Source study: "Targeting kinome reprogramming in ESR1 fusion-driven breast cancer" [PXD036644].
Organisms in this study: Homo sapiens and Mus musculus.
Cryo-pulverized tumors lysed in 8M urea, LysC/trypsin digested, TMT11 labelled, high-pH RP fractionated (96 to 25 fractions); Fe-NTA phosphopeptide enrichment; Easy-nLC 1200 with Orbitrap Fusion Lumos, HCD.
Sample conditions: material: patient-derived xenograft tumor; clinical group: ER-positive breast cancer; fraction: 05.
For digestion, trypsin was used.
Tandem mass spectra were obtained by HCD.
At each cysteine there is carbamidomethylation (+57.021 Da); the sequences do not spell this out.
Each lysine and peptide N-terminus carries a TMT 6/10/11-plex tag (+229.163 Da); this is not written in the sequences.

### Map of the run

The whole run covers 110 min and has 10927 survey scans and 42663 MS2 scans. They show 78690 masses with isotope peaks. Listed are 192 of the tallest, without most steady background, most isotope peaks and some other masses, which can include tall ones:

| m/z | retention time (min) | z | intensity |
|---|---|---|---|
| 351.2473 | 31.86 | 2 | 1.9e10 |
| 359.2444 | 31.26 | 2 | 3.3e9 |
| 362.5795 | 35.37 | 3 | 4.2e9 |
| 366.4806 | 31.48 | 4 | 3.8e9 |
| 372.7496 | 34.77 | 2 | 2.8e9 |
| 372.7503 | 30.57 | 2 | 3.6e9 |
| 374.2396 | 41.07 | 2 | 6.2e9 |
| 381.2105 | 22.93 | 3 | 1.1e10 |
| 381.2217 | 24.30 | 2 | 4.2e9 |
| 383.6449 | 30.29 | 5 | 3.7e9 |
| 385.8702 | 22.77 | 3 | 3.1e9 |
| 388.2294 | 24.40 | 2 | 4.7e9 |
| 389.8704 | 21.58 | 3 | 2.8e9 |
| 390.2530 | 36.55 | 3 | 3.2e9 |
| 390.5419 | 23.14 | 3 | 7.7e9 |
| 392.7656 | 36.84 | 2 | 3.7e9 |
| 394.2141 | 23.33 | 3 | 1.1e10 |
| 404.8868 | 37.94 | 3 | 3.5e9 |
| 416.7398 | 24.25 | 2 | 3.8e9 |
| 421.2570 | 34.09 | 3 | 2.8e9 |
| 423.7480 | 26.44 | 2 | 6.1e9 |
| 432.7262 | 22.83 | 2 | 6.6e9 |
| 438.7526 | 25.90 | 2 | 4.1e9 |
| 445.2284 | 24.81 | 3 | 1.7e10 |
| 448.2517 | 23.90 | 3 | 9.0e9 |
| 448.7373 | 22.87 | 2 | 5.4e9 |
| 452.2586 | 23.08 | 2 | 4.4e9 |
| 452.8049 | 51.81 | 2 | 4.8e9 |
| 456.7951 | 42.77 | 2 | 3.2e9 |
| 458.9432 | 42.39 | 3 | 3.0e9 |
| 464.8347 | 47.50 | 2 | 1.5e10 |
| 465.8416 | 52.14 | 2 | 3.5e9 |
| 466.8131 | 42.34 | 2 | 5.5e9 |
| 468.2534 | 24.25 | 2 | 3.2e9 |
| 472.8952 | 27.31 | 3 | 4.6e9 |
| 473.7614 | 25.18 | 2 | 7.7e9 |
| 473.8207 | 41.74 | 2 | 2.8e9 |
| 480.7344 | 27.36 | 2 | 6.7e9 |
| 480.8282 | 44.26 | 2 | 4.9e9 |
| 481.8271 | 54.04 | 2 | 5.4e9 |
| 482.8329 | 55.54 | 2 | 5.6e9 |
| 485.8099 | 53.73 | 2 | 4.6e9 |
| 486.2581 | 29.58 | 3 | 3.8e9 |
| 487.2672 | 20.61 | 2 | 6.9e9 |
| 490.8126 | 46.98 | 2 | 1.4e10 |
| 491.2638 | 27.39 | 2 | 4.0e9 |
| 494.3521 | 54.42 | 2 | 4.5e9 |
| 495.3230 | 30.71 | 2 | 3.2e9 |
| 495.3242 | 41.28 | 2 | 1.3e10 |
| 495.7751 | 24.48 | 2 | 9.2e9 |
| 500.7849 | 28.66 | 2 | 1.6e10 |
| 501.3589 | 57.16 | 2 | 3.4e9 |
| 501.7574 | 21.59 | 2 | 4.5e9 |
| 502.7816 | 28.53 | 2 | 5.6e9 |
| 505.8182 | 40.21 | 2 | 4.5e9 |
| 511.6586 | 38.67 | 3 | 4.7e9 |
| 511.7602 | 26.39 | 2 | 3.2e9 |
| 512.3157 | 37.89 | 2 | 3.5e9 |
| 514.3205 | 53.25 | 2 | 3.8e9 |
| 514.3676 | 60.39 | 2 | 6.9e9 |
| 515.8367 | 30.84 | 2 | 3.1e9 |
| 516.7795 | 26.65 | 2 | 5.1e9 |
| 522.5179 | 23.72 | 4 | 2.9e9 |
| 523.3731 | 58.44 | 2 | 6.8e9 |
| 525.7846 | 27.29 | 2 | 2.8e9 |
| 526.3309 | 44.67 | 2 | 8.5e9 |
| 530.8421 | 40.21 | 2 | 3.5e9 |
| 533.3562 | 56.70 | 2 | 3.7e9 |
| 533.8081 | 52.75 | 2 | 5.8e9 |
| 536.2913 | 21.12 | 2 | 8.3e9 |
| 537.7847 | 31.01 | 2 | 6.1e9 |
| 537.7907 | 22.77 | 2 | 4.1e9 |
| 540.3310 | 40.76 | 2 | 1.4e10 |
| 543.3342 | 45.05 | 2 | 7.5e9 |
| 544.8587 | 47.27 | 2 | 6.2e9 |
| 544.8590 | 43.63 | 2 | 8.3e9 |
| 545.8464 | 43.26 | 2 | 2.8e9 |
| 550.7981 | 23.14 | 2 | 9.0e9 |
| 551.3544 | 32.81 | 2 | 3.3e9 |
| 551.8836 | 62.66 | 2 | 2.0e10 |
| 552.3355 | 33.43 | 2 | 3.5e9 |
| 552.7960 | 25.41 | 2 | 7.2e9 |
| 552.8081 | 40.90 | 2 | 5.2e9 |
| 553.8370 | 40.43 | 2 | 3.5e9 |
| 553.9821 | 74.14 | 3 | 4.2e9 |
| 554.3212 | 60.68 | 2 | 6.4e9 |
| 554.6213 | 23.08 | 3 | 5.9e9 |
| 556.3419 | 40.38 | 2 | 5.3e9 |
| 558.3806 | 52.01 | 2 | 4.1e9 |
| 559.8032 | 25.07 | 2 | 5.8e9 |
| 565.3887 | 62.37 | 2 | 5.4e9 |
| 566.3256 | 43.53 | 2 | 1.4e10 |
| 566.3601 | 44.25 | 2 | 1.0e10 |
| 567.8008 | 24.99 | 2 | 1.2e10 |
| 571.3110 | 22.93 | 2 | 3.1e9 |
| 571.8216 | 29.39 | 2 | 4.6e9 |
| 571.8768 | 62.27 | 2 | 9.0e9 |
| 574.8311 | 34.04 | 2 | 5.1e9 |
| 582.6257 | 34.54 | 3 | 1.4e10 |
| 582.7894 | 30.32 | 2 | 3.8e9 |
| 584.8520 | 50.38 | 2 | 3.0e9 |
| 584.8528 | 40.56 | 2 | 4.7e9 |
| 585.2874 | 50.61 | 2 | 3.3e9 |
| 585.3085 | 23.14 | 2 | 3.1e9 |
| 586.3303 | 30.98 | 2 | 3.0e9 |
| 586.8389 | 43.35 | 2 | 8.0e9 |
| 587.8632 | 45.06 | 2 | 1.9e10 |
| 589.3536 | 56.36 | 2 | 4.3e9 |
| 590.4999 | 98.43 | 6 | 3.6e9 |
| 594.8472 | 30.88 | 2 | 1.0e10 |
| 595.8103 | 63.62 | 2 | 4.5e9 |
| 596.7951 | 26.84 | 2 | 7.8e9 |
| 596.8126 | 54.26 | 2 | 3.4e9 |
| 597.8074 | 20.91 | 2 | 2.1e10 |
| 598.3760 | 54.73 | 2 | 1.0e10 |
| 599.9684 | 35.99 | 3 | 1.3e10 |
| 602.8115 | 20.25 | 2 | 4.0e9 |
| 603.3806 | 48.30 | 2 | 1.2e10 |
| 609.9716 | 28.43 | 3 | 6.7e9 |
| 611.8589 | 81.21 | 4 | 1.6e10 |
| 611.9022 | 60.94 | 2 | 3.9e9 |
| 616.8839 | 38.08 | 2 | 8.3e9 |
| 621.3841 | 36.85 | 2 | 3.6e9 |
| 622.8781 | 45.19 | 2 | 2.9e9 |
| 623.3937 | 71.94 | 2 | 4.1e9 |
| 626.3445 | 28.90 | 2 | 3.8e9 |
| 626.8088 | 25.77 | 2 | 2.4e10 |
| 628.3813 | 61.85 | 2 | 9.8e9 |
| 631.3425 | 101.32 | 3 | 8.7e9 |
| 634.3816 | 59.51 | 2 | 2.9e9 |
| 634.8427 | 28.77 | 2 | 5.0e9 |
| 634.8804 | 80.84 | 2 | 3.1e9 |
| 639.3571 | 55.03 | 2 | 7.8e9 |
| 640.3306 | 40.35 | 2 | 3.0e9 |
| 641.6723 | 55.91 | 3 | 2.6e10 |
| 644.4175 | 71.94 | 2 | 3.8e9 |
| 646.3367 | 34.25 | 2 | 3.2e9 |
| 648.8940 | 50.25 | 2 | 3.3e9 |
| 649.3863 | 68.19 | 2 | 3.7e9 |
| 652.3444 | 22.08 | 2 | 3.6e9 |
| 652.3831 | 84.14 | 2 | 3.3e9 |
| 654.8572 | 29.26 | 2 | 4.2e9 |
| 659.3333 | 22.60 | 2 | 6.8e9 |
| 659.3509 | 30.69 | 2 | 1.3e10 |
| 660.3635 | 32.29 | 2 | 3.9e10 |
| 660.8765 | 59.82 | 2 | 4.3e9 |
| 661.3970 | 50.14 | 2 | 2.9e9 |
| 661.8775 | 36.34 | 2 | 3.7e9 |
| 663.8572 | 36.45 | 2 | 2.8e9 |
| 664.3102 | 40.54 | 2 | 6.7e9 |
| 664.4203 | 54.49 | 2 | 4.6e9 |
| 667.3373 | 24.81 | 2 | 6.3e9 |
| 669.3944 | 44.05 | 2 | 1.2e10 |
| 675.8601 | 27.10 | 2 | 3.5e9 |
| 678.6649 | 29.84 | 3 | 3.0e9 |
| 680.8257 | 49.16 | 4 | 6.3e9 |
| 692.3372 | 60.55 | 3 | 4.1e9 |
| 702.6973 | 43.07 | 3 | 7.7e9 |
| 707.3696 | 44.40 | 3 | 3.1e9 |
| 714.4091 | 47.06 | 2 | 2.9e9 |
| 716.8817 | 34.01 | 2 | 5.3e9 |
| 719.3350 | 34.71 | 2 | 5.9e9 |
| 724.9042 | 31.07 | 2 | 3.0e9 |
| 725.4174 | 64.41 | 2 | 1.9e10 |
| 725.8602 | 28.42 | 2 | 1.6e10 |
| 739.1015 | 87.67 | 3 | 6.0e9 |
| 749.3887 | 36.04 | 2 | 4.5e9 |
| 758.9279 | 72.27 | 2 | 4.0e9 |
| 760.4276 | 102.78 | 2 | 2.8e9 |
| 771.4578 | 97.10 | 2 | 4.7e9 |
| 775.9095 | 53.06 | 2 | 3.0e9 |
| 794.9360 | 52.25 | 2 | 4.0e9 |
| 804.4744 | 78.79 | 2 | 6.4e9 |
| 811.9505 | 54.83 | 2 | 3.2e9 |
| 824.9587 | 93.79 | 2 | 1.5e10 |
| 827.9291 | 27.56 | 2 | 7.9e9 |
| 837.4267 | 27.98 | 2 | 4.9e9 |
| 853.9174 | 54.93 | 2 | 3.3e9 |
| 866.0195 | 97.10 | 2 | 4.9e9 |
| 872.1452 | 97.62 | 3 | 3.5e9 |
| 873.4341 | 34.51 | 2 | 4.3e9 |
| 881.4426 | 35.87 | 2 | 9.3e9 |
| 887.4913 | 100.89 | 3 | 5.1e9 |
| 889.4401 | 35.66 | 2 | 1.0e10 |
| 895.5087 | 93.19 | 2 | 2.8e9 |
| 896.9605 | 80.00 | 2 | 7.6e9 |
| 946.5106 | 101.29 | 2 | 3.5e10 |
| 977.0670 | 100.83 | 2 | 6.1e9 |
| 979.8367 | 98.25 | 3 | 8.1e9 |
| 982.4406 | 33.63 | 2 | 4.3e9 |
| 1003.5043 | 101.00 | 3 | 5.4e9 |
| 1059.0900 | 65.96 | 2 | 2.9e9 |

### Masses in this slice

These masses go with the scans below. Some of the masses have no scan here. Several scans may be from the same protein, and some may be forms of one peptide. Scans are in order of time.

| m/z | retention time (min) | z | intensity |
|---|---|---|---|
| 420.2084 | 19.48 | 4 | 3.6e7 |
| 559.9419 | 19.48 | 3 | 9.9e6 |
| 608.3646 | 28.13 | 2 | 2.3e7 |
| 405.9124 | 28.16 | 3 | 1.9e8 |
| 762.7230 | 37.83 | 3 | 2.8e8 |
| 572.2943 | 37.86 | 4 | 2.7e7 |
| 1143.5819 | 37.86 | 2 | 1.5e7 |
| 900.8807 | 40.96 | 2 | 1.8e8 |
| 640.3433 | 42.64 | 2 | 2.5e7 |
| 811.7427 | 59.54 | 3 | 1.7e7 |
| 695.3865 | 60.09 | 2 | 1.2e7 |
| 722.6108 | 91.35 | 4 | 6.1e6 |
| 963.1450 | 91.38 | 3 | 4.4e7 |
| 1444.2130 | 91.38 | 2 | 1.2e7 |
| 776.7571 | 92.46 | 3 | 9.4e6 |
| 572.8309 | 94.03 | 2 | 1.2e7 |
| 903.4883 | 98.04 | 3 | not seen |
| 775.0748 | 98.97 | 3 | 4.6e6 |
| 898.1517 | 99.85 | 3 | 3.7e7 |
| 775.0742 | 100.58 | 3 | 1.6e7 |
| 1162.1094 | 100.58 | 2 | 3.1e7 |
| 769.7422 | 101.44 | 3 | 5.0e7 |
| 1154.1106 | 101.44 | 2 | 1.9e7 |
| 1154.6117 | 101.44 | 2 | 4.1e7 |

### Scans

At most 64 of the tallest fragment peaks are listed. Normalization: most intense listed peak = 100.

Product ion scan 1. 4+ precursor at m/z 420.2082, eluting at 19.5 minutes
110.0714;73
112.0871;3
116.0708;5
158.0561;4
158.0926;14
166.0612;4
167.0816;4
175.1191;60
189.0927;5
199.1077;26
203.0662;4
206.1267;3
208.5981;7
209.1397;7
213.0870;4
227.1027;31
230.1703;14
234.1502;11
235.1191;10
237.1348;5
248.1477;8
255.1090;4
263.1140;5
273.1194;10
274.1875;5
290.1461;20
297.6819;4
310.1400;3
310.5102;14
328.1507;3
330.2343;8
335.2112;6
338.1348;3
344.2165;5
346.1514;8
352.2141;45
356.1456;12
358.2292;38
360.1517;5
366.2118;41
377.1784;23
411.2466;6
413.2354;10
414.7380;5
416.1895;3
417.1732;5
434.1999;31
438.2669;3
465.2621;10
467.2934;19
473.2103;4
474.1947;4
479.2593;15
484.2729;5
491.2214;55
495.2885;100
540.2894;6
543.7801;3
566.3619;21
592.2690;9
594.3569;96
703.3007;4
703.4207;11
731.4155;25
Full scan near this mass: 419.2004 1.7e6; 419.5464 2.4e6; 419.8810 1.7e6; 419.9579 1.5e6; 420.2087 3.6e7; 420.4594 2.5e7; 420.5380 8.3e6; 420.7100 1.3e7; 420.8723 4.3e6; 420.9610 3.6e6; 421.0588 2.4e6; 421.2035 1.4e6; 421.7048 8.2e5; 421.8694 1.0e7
Fragment assignments: immonium H = 110.0714, immonium R-NH3 = 112.0871, y1-NH3 = 158.0926, y1 = 175.1191, y3²⁺ = 189.0927, internal PE-CO = 199.1077, internal SD = 203.0662, y4-H2O²⁺ = 208.5981, internal HV-CO = 209.1397, internal PE = 227.1027, whole tag = 230.1703, internal HP = 235.1191, internal HV = 237.1348, b2²⁺ = 248.1477, y2-NH3 = 273.1194, y2 = 290.1461, b3²⁺ = 297.6819, a1 = 330.2343, internal PEE-H2O = 338.1348, internal PEE = 356.1456, b1 = 358.2292, y3-NH3 = 360.1517, b4²⁺ = 366.2118, y3 = 377.1784, b5²⁺ = 414.7380, y4-H2O = 416.1895, y4-NH3 = 417.1732, y4 = 434.1999, a2 = 467.2934, y5-H2O = 473.2103, y5-NH3 = 474.1947, b6²⁺ = 479.2593, y5 = 491.2214, b2 = 495.2885, b7²⁺ = 543.7801, a3 = 566.3619, y6 = 592.2690, b3 = 594.3569, y7-H2O = 703.3007, a4 = 703.4207, b4 = 731.4155
Peptide: QHVHPEETGGSDR, near certain
Source protein: Ribonuclease 4 (RNASE4, P34096)

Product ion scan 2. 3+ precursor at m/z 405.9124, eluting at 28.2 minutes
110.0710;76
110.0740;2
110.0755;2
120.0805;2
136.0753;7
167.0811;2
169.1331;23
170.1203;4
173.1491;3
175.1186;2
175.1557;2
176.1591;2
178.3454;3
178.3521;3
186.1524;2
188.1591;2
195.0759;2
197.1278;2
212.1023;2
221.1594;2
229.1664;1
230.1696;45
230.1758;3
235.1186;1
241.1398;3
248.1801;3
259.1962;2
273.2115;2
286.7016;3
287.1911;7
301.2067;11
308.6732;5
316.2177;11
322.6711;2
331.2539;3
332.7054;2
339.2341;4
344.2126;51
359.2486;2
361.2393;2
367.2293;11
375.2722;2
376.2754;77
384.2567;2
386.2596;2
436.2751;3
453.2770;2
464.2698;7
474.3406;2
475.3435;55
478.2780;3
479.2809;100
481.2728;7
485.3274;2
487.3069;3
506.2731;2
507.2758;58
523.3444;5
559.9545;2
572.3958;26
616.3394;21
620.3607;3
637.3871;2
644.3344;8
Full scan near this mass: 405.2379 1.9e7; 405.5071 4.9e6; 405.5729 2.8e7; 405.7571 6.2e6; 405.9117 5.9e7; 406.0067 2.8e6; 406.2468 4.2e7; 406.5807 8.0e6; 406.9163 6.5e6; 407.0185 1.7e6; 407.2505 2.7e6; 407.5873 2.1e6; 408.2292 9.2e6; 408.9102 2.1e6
Fragment assignments: immonium H = 110.0710, immonium Y = 136.0753, internal PV-CO = 169.1331, internal PV = 197.1278, whole tag = 230.1696, internal HP = 235.1186, a1 = 259.1962, y3²⁺ = 286.7016, b1 = 287.1911, a2 = 316.2177, b4²⁺ = 322.6711, b2 = 344.2126, y1-NH3 = 359.2486, y1 = 376.2754, y2 = 475.3435, a3 = 479.2809, b3 = 507.2758, y3 = 572.3958, a4 = 616.3394, b4 = 644.3344
Peptide: GGYHPVK, near certain
Source protein: SRSF protein kinase 2 (SRPK2, P78362) (or a close relative)

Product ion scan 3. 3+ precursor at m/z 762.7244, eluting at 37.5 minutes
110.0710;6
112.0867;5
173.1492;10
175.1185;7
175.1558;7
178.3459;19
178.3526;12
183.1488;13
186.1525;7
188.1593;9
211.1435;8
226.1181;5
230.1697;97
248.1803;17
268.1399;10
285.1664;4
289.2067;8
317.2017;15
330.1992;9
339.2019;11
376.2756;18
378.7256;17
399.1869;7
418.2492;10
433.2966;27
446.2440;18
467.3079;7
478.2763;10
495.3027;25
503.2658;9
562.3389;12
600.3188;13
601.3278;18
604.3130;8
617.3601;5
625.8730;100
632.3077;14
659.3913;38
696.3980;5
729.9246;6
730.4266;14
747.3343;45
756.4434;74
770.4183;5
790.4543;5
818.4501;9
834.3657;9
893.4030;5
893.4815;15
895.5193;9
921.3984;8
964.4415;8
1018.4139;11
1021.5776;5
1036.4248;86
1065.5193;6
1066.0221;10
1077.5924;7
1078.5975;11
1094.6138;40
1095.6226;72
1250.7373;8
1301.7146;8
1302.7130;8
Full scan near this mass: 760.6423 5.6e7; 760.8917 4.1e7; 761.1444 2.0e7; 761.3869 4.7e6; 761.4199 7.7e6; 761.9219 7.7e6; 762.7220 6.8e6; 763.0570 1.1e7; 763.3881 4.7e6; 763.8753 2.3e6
Fragment assignments: immonium R-NH3 = 112.0867, internal PL-CO = 183.1488, internal PL = 211.1435, whole tag = 230.1697, internal QR = 285.1664, a1 = 289.2067, b1 = 317.2017, y4²⁺ = 330.1992, internal PLQ = 339.2019, y1 = 376.2756, y5²⁺ = 378.7256, a2 = 418.2492, y2 = 433.2966, b2 = 446.2440, internal PLQR = 495.3027, b3 = 503.2658, y3 = 562.3389, a4 = 604.3130, y9-NH3²⁺ = 617.3601, y9²⁺ = 625.8730, b4 = 632.3077, y4 = 659.3913, b5 = 747.3343, y5 = 756.4434, y12²⁺ = 770.4183, b6 = 834.3657, a7 = 893.4030, y6-NH3 = 895.5193, b7 = 921.3984, b8-H2O = 1018.4139, b8 = 1036.4248, y9 = 1250.7373
Peptide: SEGEDSSDPLQRPPEGK, near certain
Source protein: Melanoma-associated antigen C1 (MAGEC1, O60732)

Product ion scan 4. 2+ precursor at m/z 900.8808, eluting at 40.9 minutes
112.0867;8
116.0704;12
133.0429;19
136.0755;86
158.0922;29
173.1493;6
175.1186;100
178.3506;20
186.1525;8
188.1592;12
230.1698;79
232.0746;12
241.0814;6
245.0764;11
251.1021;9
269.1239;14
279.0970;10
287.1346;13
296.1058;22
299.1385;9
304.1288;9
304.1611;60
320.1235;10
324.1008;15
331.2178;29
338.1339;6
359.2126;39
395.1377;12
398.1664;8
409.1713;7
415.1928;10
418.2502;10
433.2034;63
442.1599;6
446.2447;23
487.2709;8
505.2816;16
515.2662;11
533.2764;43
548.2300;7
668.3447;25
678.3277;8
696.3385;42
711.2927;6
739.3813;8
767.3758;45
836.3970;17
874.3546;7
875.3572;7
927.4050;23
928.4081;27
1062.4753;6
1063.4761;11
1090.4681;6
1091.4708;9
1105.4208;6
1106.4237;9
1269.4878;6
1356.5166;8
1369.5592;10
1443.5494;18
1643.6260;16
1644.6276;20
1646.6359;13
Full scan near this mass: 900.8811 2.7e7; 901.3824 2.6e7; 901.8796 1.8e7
Fragment assignments: immonium R-NH3 = 112.0867, immonium C(cam) = 133.0429, immonium Y = 136.0755, y1-NH3 = 158.0922, y1 = 175.1186, whole tag = 230.1698, internal AC = 232.0746, internal DE = 245.0764, internal SY = 251.1021, internal YD = 279.0970, y2-NH3 = 287.1346, internal CY-CO = 296.1058, y2 = 304.1611, internal SSY-H2O = 320.1235, internal CY = 324.1008, a1 = 331.2178, internal SSY = 338.1339, b1 = 359.2126, internal YAC = 395.1377, internal SSYA = 409.1713, y3-H2O = 415.1928, a2 = 418.2502, y3 = 433.2034, internal YYD = 442.1599, b2 = 446.2447, a3 = 505.2816, b3-H2O = 515.2662, b3 = 533.2764, y4 = 548.2300, a4 = 668.3447, b4-H2O = 678.3277, b4 = 696.3385, y5 = 711.2927, a5 = 739.3813, b5 = 767.3758, y6 = 874.3546, y6+i = 875.3572, b6 = 927.4050, b6+i = 928.4081, a7 = 1062.4753, b7 = 1090.4681, y8 = 1105.4208
Peptide: ESSYACYYDEER, near certain
Source protein: Legumain (Lgmn, O89017, Mus musculus)

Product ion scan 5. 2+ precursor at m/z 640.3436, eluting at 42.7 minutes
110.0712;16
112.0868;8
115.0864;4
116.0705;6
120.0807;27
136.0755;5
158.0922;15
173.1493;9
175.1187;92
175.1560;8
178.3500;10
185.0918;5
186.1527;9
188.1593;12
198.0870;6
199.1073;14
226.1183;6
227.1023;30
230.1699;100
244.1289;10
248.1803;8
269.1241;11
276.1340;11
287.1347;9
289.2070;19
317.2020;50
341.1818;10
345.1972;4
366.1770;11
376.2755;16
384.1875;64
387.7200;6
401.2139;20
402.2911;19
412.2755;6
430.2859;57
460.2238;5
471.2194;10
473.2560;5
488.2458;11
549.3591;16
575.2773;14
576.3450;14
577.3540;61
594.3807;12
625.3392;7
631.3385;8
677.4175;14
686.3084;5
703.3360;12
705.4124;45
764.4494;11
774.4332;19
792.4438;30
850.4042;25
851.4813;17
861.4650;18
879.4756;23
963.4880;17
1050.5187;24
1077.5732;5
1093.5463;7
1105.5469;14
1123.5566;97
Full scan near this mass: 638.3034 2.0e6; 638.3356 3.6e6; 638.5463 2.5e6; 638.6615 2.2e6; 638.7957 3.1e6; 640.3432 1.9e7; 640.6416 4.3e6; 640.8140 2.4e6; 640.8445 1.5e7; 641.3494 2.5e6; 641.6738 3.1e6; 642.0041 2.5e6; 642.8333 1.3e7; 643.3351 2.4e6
Fragment assignments: immonium R-NH3 = 112.0868, immonium F = 120.0807, y1-NH3 = 158.0922, y1 = 175.1187, internal SP = 185.0918, internal PE-CO = 199.1073, internal PE = 227.1023, whole tag = 230.1699, internal FQ = 276.1340, y2-NH3 = 287.1347, a1 = 289.2070, b1 = 317.2020, y3-NH3 = 384.1875, y3 = 401.2139, a2 = 402.2911, b2-H2O = 412.2755, b2 = 430.2859, y4-NH3 = 471.2194, y4 = 488.2458, a3 = 549.3591, y5 = 575.2773, b3 = 577.3540, precursor-H2O²⁺ = 631.3385, a4 = 677.4175, y6-NH3 = 686.3084, y6 = 703.3360, b4 = 705.4124, a5 = 764.4494, b5-H2O = 774.4332, b5 = 792.4438, y7 = 850.4042, a6 = 851.4813, b6-H2O = 861.4650, b6 = 879.4756, y8 = 963.4880
Peptide: SIFQSSPER, toss-up; SLFQSSPER, toss-up
These differ only by I and L, which have the same mass.
Source protein: Melanoma-associated antigen C1 (MAGEC1, O60732)

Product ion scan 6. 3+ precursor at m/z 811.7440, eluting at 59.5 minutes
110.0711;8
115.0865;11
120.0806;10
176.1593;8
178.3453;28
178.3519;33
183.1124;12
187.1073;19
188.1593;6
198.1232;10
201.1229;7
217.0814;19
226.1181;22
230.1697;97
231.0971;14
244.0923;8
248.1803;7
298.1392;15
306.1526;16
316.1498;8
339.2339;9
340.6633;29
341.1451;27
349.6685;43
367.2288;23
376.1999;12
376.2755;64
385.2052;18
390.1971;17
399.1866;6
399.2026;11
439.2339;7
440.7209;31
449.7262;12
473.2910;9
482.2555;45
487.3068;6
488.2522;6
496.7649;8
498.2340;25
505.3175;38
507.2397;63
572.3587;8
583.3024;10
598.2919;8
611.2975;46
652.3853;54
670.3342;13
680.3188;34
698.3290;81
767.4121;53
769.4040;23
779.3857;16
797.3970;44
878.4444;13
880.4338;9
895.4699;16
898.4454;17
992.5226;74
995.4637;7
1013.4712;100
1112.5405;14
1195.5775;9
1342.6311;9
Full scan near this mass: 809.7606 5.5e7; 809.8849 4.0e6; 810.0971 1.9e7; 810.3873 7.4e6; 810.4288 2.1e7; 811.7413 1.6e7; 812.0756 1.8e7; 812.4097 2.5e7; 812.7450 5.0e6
Fragment assignments: immonium H = 110.0711, immonium F = 120.0806, internal VT-H2O = 183.1124, internal SV = 187.1073, internal PQ-CO = 198.1232, internal VT = 201.1229, internal ES = 217.0814, internal PQ = 226.1181, whole tag = 230.1697, internal TE = 231.0971, internal QD = 244.0923, internal ESV-H2O = 298.1392, b3²⁺ = 306.1526, internal ESV = 316.1498, a1 = 339.2339, b4-H2O²⁺ = 340.6633, internal PQD = 341.1451, b4²⁺ = 349.6685, b1 = 367.2288, y1 = 376.2755, b5-H2O²⁺ = 390.1971, b5²⁺ = 399.2026, y5-H2O²⁺ = 439.2339, b6-H2O²⁺ = 440.7209, b6²⁺ = 449.7262, b2 = 482.2555, y2-H2O = 487.3068, y6-NH3²⁺ = 488.2522, y6²⁺ = 496.7649, b7-H2O²⁺ = 498.2340, y2 = 505.3175, b7²⁺ = 507.2397, a3 = 583.3024, b9-H2O²⁺ = 598.2919, b3 = 611.2975, y3 = 652.3853, a4 = 670.3342, b4-H2O = 680.3188, b4 = 698.3290, y4 = 767.4121, a5 = 769.4040, b5-H2O = 779.3857, b5 = 797.3970, y5-NH3 = 878.4444, b6-H2O = 880.4338, y5 = 895.4699, b6 = 898.4454, y6 = 992.5226, b7-H2O = 995.4637, b7 = 1013.4712, b8 = 1112.5405, b9-H2O = 1195.5775, b10 = 1342.6311
Peptide: HDESVTDVTEVPQDFEK, near certain
Source protein: Kinesin-like protein KIF16B (KIF16B, Q96L93)

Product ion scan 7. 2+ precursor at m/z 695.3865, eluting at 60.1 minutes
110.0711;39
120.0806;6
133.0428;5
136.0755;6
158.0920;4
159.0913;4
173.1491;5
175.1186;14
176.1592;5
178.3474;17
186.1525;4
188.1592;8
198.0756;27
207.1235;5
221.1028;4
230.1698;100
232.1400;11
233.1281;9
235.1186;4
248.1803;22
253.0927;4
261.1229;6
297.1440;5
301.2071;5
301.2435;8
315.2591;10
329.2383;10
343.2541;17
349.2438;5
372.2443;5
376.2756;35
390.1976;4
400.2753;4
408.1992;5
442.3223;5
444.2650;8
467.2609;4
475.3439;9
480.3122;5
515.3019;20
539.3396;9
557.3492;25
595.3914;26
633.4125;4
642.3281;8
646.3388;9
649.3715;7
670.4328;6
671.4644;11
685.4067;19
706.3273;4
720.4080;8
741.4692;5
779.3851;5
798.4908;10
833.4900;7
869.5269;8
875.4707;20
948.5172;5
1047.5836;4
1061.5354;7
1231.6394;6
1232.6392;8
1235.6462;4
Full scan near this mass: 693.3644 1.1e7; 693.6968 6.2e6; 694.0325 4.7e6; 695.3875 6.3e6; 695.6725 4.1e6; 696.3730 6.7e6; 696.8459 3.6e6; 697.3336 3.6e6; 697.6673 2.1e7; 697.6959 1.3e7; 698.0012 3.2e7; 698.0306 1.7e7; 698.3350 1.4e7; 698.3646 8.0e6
Fragment assignments: y1-NH3 = 158.0920, immonium W = 159.0913, y1 = 175.1186, whole tag = 230.1698, y2 = 232.1400, a1 = 301.2435, b1 = 329.2383, b2 = 400.2753, b3 = 515.3019, b5 = 685.4067, b6 = 798.4908, b7 = 869.5269, y8 = 875.4707, y10 = 1061.5354
Peptide: VADIGLAAW[Dioxidation]GR, very likely
Source protein: Adenosylhomocysteinase (AHCY, P23526)

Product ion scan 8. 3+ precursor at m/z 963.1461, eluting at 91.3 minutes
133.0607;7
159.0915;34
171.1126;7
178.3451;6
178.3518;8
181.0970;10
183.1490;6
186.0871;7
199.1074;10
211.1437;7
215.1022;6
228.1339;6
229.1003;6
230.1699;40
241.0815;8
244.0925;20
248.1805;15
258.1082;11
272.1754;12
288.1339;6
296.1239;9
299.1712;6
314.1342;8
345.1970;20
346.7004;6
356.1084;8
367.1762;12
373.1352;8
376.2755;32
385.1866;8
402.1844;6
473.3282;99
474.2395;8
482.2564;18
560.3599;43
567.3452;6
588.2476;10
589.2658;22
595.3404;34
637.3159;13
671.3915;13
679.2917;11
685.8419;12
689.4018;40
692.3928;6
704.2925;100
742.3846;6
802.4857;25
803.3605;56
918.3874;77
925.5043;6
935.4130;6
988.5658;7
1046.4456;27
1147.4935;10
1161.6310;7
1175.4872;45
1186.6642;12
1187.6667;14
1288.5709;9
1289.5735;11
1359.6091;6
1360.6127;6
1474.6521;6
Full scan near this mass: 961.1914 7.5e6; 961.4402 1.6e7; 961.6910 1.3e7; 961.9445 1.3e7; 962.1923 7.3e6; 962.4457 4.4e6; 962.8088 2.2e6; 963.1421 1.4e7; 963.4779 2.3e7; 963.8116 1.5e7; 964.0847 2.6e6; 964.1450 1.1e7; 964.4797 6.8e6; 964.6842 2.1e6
Fragment assignments: immonium W = 159.0915, internal PT-CO = 171.1126, internal PT-H2O = 181.0970, internal AN = 186.0871, internal PT = 199.1074, internal DV = 215.1022, internal NI = 228.1339, whole tag = 230.1699, internal DQ = 244.0925, internal QE = 258.1082, internal TW = 288.1339, internal DPT-H2O = 296.1239, internal LAN = 299.1712, internal DPT = 314.1342, b1 = 345.1970, internal PTW-H2O = 367.1762, internal DQE = 373.1352, y1 = 376.2755, internal PTW = 385.1866, y2 = 473.3282, b2 = 474.2395, y3 = 560.3599, b3 = 589.2658, y4-H2O = 671.3915, y4 = 689.4018, b4 = 704.2925, y5 = 802.4857, b5 = 803.3605, b6 = 918.3874, y6 = 988.5658, b7 = 1046.4456, a8 = 1147.4935, b8 = 1175.4872, y8 = 1186.6642, y8+i = 1187.6667, b9 = 1288.5709, b9+i = 1289.5735, b10 = 1359.6091, b10+i = 1360.6127
Peptide: DEDDVDQELANIDPTWIESPK, near certain
Source protein: SRSF protein kinase 2 (SRPK2, P78362)

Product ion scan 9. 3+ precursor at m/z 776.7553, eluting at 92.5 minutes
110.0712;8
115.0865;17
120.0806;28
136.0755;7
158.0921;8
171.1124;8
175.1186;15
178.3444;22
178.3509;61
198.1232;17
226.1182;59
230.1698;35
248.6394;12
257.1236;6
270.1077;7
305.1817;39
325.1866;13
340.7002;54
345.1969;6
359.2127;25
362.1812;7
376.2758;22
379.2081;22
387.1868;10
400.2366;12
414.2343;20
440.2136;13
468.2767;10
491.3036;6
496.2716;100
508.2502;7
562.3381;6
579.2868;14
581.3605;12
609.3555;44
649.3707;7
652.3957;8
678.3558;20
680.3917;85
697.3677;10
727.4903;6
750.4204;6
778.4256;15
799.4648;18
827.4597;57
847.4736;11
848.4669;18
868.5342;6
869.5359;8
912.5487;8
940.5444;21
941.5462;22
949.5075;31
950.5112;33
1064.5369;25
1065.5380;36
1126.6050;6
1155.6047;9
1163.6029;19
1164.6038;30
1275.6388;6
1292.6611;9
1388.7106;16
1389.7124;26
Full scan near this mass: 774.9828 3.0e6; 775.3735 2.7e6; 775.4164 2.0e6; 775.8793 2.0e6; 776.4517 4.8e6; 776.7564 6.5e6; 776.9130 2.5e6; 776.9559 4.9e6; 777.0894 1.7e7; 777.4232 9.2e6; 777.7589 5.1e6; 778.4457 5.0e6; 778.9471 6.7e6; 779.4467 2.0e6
Fragment assignments: immonium H = 110.0712, immonium F = 120.0806, y1-NH3 = 158.0921, internal AV = 171.1124, y1 = 175.1186, internal PQ-CO = 198.1232, internal PQ = 226.1182, whole tag = 230.1698, b2²⁺ = 248.6394, b3²⁺ = 305.1817, internal PQV = 325.1866, b4²⁺ = 340.7002, b1 = 359.2127, y3-NH3 = 362.1812, y3 = 379.2081, internal VDTA = 387.1868, b5²⁺ = 414.2343, internal PQVD = 440.2136, a2 = 468.2767, b2 = 496.2716, y4 = 508.2502, y5 = 579.2868, a3 = 581.3605, b3 = 609.3555, a4 = 652.3957, y6 = 678.3558, b4 = 680.3917, a5 = 799.4648, b5 = 827.4597, y8 = 848.4669, a6 = 912.5487, b6 = 940.5444, b6+i = 941.5462, y9 = 949.5075, y9+i = 950.5112, y10 = 1064.5369, y11 = 1163.6029, y13 = 1388.7106, y13+i = 1389.7124
Peptide: EHLAFLPQVDTAVVAEFGR, near certain
Source protein: COMM domain-containing protein 2 (Commd2, Q8BXC6, Mus musculus)

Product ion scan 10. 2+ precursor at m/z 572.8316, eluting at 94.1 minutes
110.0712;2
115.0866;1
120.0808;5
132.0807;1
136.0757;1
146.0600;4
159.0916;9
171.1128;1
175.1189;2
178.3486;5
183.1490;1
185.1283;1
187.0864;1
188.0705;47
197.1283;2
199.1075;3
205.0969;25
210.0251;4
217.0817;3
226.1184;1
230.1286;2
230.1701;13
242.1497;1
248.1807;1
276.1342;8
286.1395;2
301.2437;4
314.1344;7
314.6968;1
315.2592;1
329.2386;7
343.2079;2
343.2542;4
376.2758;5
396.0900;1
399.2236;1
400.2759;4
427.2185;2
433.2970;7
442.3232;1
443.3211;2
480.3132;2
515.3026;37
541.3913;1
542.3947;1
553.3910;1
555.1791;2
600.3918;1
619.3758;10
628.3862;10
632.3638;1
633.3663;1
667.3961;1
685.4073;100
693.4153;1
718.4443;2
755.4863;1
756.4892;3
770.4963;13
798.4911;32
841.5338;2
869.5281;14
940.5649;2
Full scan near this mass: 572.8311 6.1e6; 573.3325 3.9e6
Against scan 7, the neutral mass is about 245.11 Da lighter. Recurring here: that scan's b1, b2, b3, b5, b6 and b7.
Fragment assignments: immonium W = 159.0916, internal IG = 171.1128, internal LA = 185.1283, y1-H2O = 187.0864, y1 = 205.0969, whole tag = 230.1701, internal GLA = 242.1497, y2 = 276.1342, internal DIG = 286.1395, a1 = 301.2437, b1 = 329.2386, internal DIGL = 399.2236, b2 = 400.2759, b3 = 515.3026, a4 = 600.3918, b4 = 628.3862, b5-H2O = 667.3961, b5 = 685.4073, a6 = 770.4963, b6 = 798.4911, a7 = 841.5338, b7 = 869.5281, b8 = 940.5649
Peptide: VADIGLAAW, near certain
Source protein: Adenosylhomocysteinase (AHCY, P23526)

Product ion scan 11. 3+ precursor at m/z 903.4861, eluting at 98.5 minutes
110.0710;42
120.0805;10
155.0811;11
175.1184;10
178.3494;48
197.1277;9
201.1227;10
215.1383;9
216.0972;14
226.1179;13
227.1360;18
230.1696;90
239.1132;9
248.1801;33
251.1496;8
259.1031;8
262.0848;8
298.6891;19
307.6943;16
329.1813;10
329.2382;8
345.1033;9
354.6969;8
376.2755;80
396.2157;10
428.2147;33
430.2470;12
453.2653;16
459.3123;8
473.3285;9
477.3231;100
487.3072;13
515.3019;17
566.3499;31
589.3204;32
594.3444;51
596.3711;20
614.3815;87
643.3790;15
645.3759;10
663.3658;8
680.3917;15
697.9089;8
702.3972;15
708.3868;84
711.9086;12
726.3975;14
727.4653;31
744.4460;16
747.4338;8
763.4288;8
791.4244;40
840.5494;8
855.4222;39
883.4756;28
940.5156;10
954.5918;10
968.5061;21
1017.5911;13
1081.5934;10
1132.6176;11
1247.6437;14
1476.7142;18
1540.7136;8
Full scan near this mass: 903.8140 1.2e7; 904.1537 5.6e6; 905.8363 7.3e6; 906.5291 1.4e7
Fragment assignments: immonium H = 110.0710, internal GP = 155.0811, internal LT-H2O = 197.1277, internal LT = 215.1383, internal TN = 216.0972, whole tag = 230.1696, internal HT = 239.1132, internal IH = 251.1496, internal NM[Oxidation] = 262.0848, y3-H2O²⁺ = 298.6891, y3²⁺ = 307.6943, internal LTN = 329.1813, internal DDGG = 345.1033, y1 = 376.2755, a3 = 453.2653, y2-H2O = 459.3123, y2 = 477.3231, a4 = 566.3499, b4 = 594.3444, y3-H2O = 596.3711, y3 = 614.3815, a5 = 680.3917, b5 = 708.3868, y4 = 727.4653, b6-CH4SO = 791.4244, y5 = 840.5494, b6 = 855.4222, a7 = 940.5156, y6 = 954.5918, b7 = 968.5061, b8-CH4SO = 1017.5911, b8 = 1081.5934, b9-CH4SO = 1132.6176, b10-CH4SO = 1247.6437, b13-CH4SO = 1476.7142, b13 = 1540.7136
Peptide: D[Dehydrated]GPLNM[Oxidation]ILDDGGDLTNLIHTK, very likely
Source protein: Adenosylhomocysteinase (AHCY, P23526)

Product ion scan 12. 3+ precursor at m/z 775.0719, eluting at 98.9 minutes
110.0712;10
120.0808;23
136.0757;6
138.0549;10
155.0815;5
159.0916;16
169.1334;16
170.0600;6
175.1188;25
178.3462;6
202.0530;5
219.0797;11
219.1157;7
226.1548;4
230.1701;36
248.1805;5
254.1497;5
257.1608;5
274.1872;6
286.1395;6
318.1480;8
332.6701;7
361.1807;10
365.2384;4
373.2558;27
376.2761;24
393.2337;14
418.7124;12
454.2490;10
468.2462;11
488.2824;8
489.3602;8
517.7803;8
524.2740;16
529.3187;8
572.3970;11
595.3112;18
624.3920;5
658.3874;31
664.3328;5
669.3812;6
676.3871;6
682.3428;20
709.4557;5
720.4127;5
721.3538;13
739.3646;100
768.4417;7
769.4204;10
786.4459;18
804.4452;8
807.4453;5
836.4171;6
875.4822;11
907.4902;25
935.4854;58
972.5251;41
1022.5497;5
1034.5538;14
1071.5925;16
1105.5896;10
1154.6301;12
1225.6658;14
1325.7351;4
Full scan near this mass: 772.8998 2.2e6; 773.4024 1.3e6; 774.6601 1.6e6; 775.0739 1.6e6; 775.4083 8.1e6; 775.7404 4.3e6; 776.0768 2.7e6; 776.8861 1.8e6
Fragment assignments: immonium Y = 136.0757, internal GP = 155.0815, immonium W = 159.0916, y1 = 175.1188, internal AM[Oxidation] = 219.0797, whole tag = 230.1701, internal GPV = 254.1497, y2-NH3 = 257.1608, y2 = 274.1872, internal GLD = 286.1395, internal VAM[Oxidation] = 318.1480, a1 = 365.2384, y3 = 373.2558, b1 = 393.2337, y4 = 488.2824, b2 = 524.2740, b3 = 595.3112, y6 = 658.3874, b4-H2O = 664.3328, b4 = 682.3428, b5-H2O = 721.3538, b5 = 739.3646, y7-H2O = 768.4417, y7-NH3 = 769.4204, y7 = 786.4459, b6 = 836.4171, a7 = 907.4902, b7 = 935.4854, y8 = 972.5251, b8 = 1034.5538, y9 = 1071.5925, b9 = 1105.5896, y10-CH4SO = 1154.6301, y11-CH4SO = 1225.6658
Peptide: YMASGPVVAM[Oxidation]VWQGLDVVR, near certain
Source protein: Nucleoside diphosphate kinase 3 (NME3, Q13232)

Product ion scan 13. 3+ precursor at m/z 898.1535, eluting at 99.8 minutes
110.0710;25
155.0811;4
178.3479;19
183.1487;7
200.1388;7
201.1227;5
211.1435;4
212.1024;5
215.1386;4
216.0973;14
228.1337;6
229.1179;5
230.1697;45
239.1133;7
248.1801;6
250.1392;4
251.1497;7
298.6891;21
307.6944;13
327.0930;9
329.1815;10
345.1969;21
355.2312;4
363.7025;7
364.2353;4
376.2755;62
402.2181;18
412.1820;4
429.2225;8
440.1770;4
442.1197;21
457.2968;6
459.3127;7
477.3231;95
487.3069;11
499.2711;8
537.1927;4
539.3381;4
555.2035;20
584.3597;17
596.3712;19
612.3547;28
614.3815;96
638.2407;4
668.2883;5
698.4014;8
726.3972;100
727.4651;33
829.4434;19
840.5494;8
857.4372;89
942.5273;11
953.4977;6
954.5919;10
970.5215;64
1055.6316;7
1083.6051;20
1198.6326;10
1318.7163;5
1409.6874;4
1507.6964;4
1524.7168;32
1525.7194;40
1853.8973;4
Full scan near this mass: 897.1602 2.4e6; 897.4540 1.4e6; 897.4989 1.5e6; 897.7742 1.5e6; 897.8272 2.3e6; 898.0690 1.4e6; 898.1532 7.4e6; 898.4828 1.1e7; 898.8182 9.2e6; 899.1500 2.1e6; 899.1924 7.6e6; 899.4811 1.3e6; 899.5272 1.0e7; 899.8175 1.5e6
Against scan 11, the neutral mass is about 16.00 Da lighter. The peaks in common include that scan's y1, y2, y3, y3²⁺, y4, y5 and y6. Moved by the same mass: that scan's b13 to 1524.7168.
Fragment assignments: immonium H = 110.0710, internal GP = 155.0811, internal PL-CO = 183.1487, internal LN-CO = 200.1388, internal LD-CO = 201.1227, internal PL = 211.1435, internal LT = 215.1386, internal TN = 216.0973, internal LN = 228.1337, internal LD = 229.1179, whole tag = 230.1697, internal HT = 239.1133, internal IH = 251.1497, y3-H2O²⁺ = 298.6891, y3²⁺ = 307.6944, internal DD[Dehydrated]GG = 327.0930, internal LTN = 329.1815, b1 = 345.1969, y4-H2O²⁺ = 355.2312, y4²⁺ = 364.2353, y1 = 376.2755, b2 = 402.2181, y2-H2O = 459.3127, y2 = 477.3231, b3 = 499.2711, a4 = 584.3597, y3-H2O = 596.3712, b4 = 612.3547, y3 = 614.3815, a5 = 698.4014, b5 = 726.3972, y4 = 727.4651, a6 = 829.4434, y5 = 840.5494, b6 = 857.4372, a7 = 942.5273, b7-NH3 = 953.4977, y6 = 954.5919, b7 = 970.5215, y7 = 1055.6316, b8 = 1083.6051, b9 = 1198.6326, b12 = 1409.6874, b13-NH3 = 1507.6964, b13 = 1524.7168, b13+i = 1525.7194
Peptide: DGPLNMILDD[Dehydrated]GGDLTNLIHTK, toss-up; DGPLNMILDDGGD[Dehydrated]LTNLIHTK, long shot
Too few site-determining ions to place the modification firmly.
Source protein: Adenosylhomocysteinase (AHCY, P23526), if the peptide is right

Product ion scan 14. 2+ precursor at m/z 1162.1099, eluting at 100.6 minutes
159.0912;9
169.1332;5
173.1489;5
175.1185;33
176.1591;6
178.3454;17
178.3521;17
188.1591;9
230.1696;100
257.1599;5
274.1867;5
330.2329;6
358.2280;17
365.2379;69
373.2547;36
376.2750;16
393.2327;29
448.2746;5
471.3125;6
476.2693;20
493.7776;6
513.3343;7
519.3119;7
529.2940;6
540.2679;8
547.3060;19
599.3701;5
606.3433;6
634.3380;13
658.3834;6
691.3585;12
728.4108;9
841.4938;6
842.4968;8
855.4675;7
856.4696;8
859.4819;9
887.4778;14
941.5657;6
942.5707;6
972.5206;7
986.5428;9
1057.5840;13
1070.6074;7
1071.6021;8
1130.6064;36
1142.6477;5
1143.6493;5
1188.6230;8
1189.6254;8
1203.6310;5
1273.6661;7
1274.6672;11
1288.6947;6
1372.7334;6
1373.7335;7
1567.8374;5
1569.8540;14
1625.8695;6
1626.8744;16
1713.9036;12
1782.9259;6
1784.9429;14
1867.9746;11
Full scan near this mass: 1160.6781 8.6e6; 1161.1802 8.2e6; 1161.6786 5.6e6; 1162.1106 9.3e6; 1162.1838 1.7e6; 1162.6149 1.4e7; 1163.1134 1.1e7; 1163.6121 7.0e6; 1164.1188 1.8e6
The same neutral mass as scan 12, at another charge, but 2 min later. A modification may sit on another residue here, which would move the fragments between the two sites. The peaks in common include scan 12's b1, y1, y2, y3, y6, y8 and y9.
Fragment assignments: immonium W = 159.0912, y1 = 175.1185, whole tag = 230.1696, y2-NH3 = 257.1599, y2 = 274.1867, a1 = 365.2379, y3 = 373.2547, b1 = 393.2327, b2-CH4SO = 476.2693, b2 = 540.2679, b3-CH4SO = 547.3060, b4-CH4SO = 634.3380, y6 = 658.3834, b5-CH4SO = 691.3585, b7-CH4SO = 887.4778, y8 = 972.5206, b8-CH4SO = 986.5428, b9-CH4SO = 1057.5840, y9 = 1071.6021, b10-CH4SO = 1188.6230, b10-CH4SO+i = 1189.6254, y11 = 1273.6661, y12 = 1372.7334, y12+i = 1373.7335, y15 = 1625.8695
Peptide: YM[Oxidation]ASGPVVAMVWQGLDVVR, near certain
Source protein: Nucleoside diphosphate kinase 3 (NME3, Q13232)

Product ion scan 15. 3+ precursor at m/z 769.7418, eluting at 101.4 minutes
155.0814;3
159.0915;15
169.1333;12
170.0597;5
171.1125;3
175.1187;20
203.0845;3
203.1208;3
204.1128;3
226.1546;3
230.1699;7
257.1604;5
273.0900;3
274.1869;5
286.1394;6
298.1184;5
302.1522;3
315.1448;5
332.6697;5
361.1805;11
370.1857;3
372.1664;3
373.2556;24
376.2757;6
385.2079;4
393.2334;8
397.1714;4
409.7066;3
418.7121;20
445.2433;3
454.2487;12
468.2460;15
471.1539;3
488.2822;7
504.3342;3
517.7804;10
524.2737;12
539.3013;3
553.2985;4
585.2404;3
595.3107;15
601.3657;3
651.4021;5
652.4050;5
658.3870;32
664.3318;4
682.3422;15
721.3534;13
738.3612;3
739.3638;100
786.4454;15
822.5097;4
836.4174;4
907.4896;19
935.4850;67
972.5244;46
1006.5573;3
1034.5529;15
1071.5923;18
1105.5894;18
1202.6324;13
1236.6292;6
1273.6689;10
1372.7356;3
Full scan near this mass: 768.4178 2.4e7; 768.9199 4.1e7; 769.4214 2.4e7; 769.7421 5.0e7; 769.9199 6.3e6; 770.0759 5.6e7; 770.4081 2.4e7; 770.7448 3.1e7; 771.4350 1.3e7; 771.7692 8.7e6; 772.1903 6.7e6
Compared with scan 12, this peptide measures about 15.99 Da lighter. Shared peaks include that scan's y1, y2, y3, y4, y6, y7, y8 and y9.
Fragment assignments: internal GP = 155.0814, immonium W = 159.0915, internal VA = 171.1125, y1 = 175.1187, internal MA = 203.0845, whole tag = 230.1699, y2-NH3 = 257.1604, y2 = 274.1869, internal GLD = 286.1394, internal VAM = 302.1522, internal WQ = 315.1448, internal WQG = 372.1664, y3 = 373.2556, internal GLDV = 385.2079, b1 = 393.2334, y4 = 488.2822, b2 = 524.2737, b3 = 595.3107, y5 = 601.3657, y6 = 658.3870, b4-H2O = 664.3318, b4 = 682.3422, b5-H2O = 721.3534, b5 = 739.3638, y7 = 786.4454, b6 = 836.4174, a7 = 907.4896, b7 = 935.4850, y8 = 972.5244, a8 = 1006.5573, b8 = 1034.5529, y9 = 1071.5923, b9 = 1105.5894, y10 = 1202.6324, b10 = 1236.6292, y11 = 1273.6689, y12 = 1372.7356
Peptide: YMASGPVVAMVWQGLDVVR, near certain
Source protein: Nucleoside diphosphate kinase 3 (NME3, Q13232)

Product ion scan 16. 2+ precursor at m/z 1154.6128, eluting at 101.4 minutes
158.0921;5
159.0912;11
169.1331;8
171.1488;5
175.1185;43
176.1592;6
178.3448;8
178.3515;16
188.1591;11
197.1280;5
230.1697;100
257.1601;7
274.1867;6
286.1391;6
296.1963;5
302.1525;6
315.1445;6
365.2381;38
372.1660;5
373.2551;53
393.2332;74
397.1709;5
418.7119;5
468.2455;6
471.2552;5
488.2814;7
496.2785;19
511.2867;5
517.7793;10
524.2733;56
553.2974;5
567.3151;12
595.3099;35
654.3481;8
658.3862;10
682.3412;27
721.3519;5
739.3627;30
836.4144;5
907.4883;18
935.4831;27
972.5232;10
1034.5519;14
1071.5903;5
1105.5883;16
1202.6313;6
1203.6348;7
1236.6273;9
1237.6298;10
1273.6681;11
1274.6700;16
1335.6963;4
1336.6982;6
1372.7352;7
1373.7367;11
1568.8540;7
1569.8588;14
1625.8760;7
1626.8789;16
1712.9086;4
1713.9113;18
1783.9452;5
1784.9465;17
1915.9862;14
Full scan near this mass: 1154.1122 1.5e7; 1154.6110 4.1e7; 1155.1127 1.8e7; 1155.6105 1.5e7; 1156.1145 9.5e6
Fragment assignments: y1-NH3 = 158.0921, immonium W = 159.0912, internal PV-CO = 169.1331, y1 = 175.1185, internal PV = 197.1280, whole tag = 230.1697, y2-NH3 = 257.1601, y2 = 274.1867, internal GLD = 286.1391, internal PVV = 296.1963, internal VAM = 302.1525, internal WQ = 315.1445, a1 = 365.2381, internal WQG = 372.1660, y3 = 373.2551, b1 = 393.2332, y4-NH3 = 471.2552, y4 = 488.2814, a2 = 496.2785, b2 = 524.2733, a3 = 567.3151, b3 = 595.3099, a4 = 654.3481, y6 = 658.3862, b4 = 682.3412, b5-H2O = 721.3519, b5 = 739.3627, b6 = 836.4144, a7 = 907.4883, b7 = 935.4831, y8 = 972.5232, b8 = 1034.5519, y9 = 1071.5903, b9 = 1105.5883, y10 = 1202.6313, y10+i = 1203.6348, b10 = 1236.6273, b10+i = 1237.6298, y11 = 1273.6681, y11+i = 1274.6700, b11 = 1335.6963, b11+i = 1336.6982, y12 = 1372.7352, y12+i = 1373.7367, y14 = 1568.8540, y14+i = 1569.8588, y15 = 1625.8760, y15+i = 1626.8789, y16 = 1712.9086, y16+i = 1713.9113, y17 = 1783.9452, y17+i = 1784.9465
Peptide: YMASGPVVAMVWQGLDVVR via the M+1 peak, near certain
Source protein: Nucleoside diphosphate kinase 3 (NME3, Q13232)

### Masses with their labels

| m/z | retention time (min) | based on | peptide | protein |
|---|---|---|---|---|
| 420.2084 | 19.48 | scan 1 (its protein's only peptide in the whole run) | QHVHPEETGGSDR | RNASE4 (rests on one peptide) |
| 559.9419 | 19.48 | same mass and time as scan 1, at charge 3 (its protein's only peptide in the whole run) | QHVHPEETGGSDR | RNASE4 (rests on one peptide) |
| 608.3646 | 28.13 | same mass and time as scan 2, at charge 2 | GGYHPVK | SRPK2 (or a close relative) |
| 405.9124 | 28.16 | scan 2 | GGYHPVK | SRPK2 (or a close relative) |
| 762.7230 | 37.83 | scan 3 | SEGEDSSDPLQRPPEGK | MAGEC1 |
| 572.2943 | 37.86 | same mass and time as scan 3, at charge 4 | SEGEDSSDPLQRPPEGK | MAGEC1 |
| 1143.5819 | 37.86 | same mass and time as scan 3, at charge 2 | SEGEDSSDPLQRPPEGK | MAGEC1 |
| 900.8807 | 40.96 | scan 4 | ESSYACYYDEER | Lgmn |
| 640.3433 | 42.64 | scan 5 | SIFQSSPER (I or L uncertain) | MAGEC1 |
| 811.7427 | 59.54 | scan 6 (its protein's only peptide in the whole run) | HDESVTDVTEVPQDFEK | KIF16B (rests on one peptide) |
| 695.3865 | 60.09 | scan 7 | VADIGLAAW[Dioxidation]GR | AHCY |
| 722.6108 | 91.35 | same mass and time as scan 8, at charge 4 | DEDDVDQELANIDPTWIESPK | SRPK2 |
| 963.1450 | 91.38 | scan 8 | DEDDVDQELANIDPTWIESPK | SRPK2 |
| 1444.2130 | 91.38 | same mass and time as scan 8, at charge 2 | DEDDVDQELANIDPTWIESPK | SRPK2 |
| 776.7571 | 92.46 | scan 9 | EHLAFLPQVDTAVVAEFGR | Commd2 |
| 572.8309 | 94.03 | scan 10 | VADIGLAAW | AHCY |
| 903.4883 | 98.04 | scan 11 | D[Dehydrated]GPLNM[Oxidation]ILDDGGDLTNLIHTK | AHCY |
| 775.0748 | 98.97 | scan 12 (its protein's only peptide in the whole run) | YMASGPVVAM[Oxidation]VWQGLDVVR | NME3 (rests on one peptide) |
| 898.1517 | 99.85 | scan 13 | DGPLNMILDD[Dehydrated]GGDLTNLIHTK (uncertain) | AHCY, if the peptide is right |
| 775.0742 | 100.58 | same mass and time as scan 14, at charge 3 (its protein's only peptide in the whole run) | YM[Oxidation]ASGPVVAMVWQGLDVVR | NME3 (rests on one peptide) |
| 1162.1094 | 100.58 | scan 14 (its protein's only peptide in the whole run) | YM[Oxidation]ASGPVVAMVWQGLDVVR | NME3 (rests on one peptide) |
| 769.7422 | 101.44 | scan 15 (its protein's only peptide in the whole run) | YMASGPVVAMVWQGLDVVR | NME3 (rests on one peptide) |
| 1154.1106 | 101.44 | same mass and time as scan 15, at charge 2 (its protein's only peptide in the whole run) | YMASGPVVAMVWQGLDVVR | NME3 (rests on one peptide) |
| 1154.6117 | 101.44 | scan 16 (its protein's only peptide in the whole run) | YMASGPVVAMVWQGLDVVR via the M+1 peak | NME3 (rests on one peptide) |

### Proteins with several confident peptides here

- Scans 2 and 8: 2 peptides of SRSF protein kinase 2 (SRPK2, P78362). These scans cover residues 66-72 and 362-382 of its 688 residues. 1 of the peptides could also come from a close relative.
- Scans 3 and 5: 2 peptides of Melanoma-associated antigen C1 (MAGEC1, O60732). These scans cover residues 58-74 and 212-220 of its 1142 residues.
- Scans 7, 10 and 11: 3 peptides of Adenosylhomocysteinase (AHCY, P23526). These scans cover residues 9-19 and 122-142 of its 432 residues. Scan 13 may belong here too.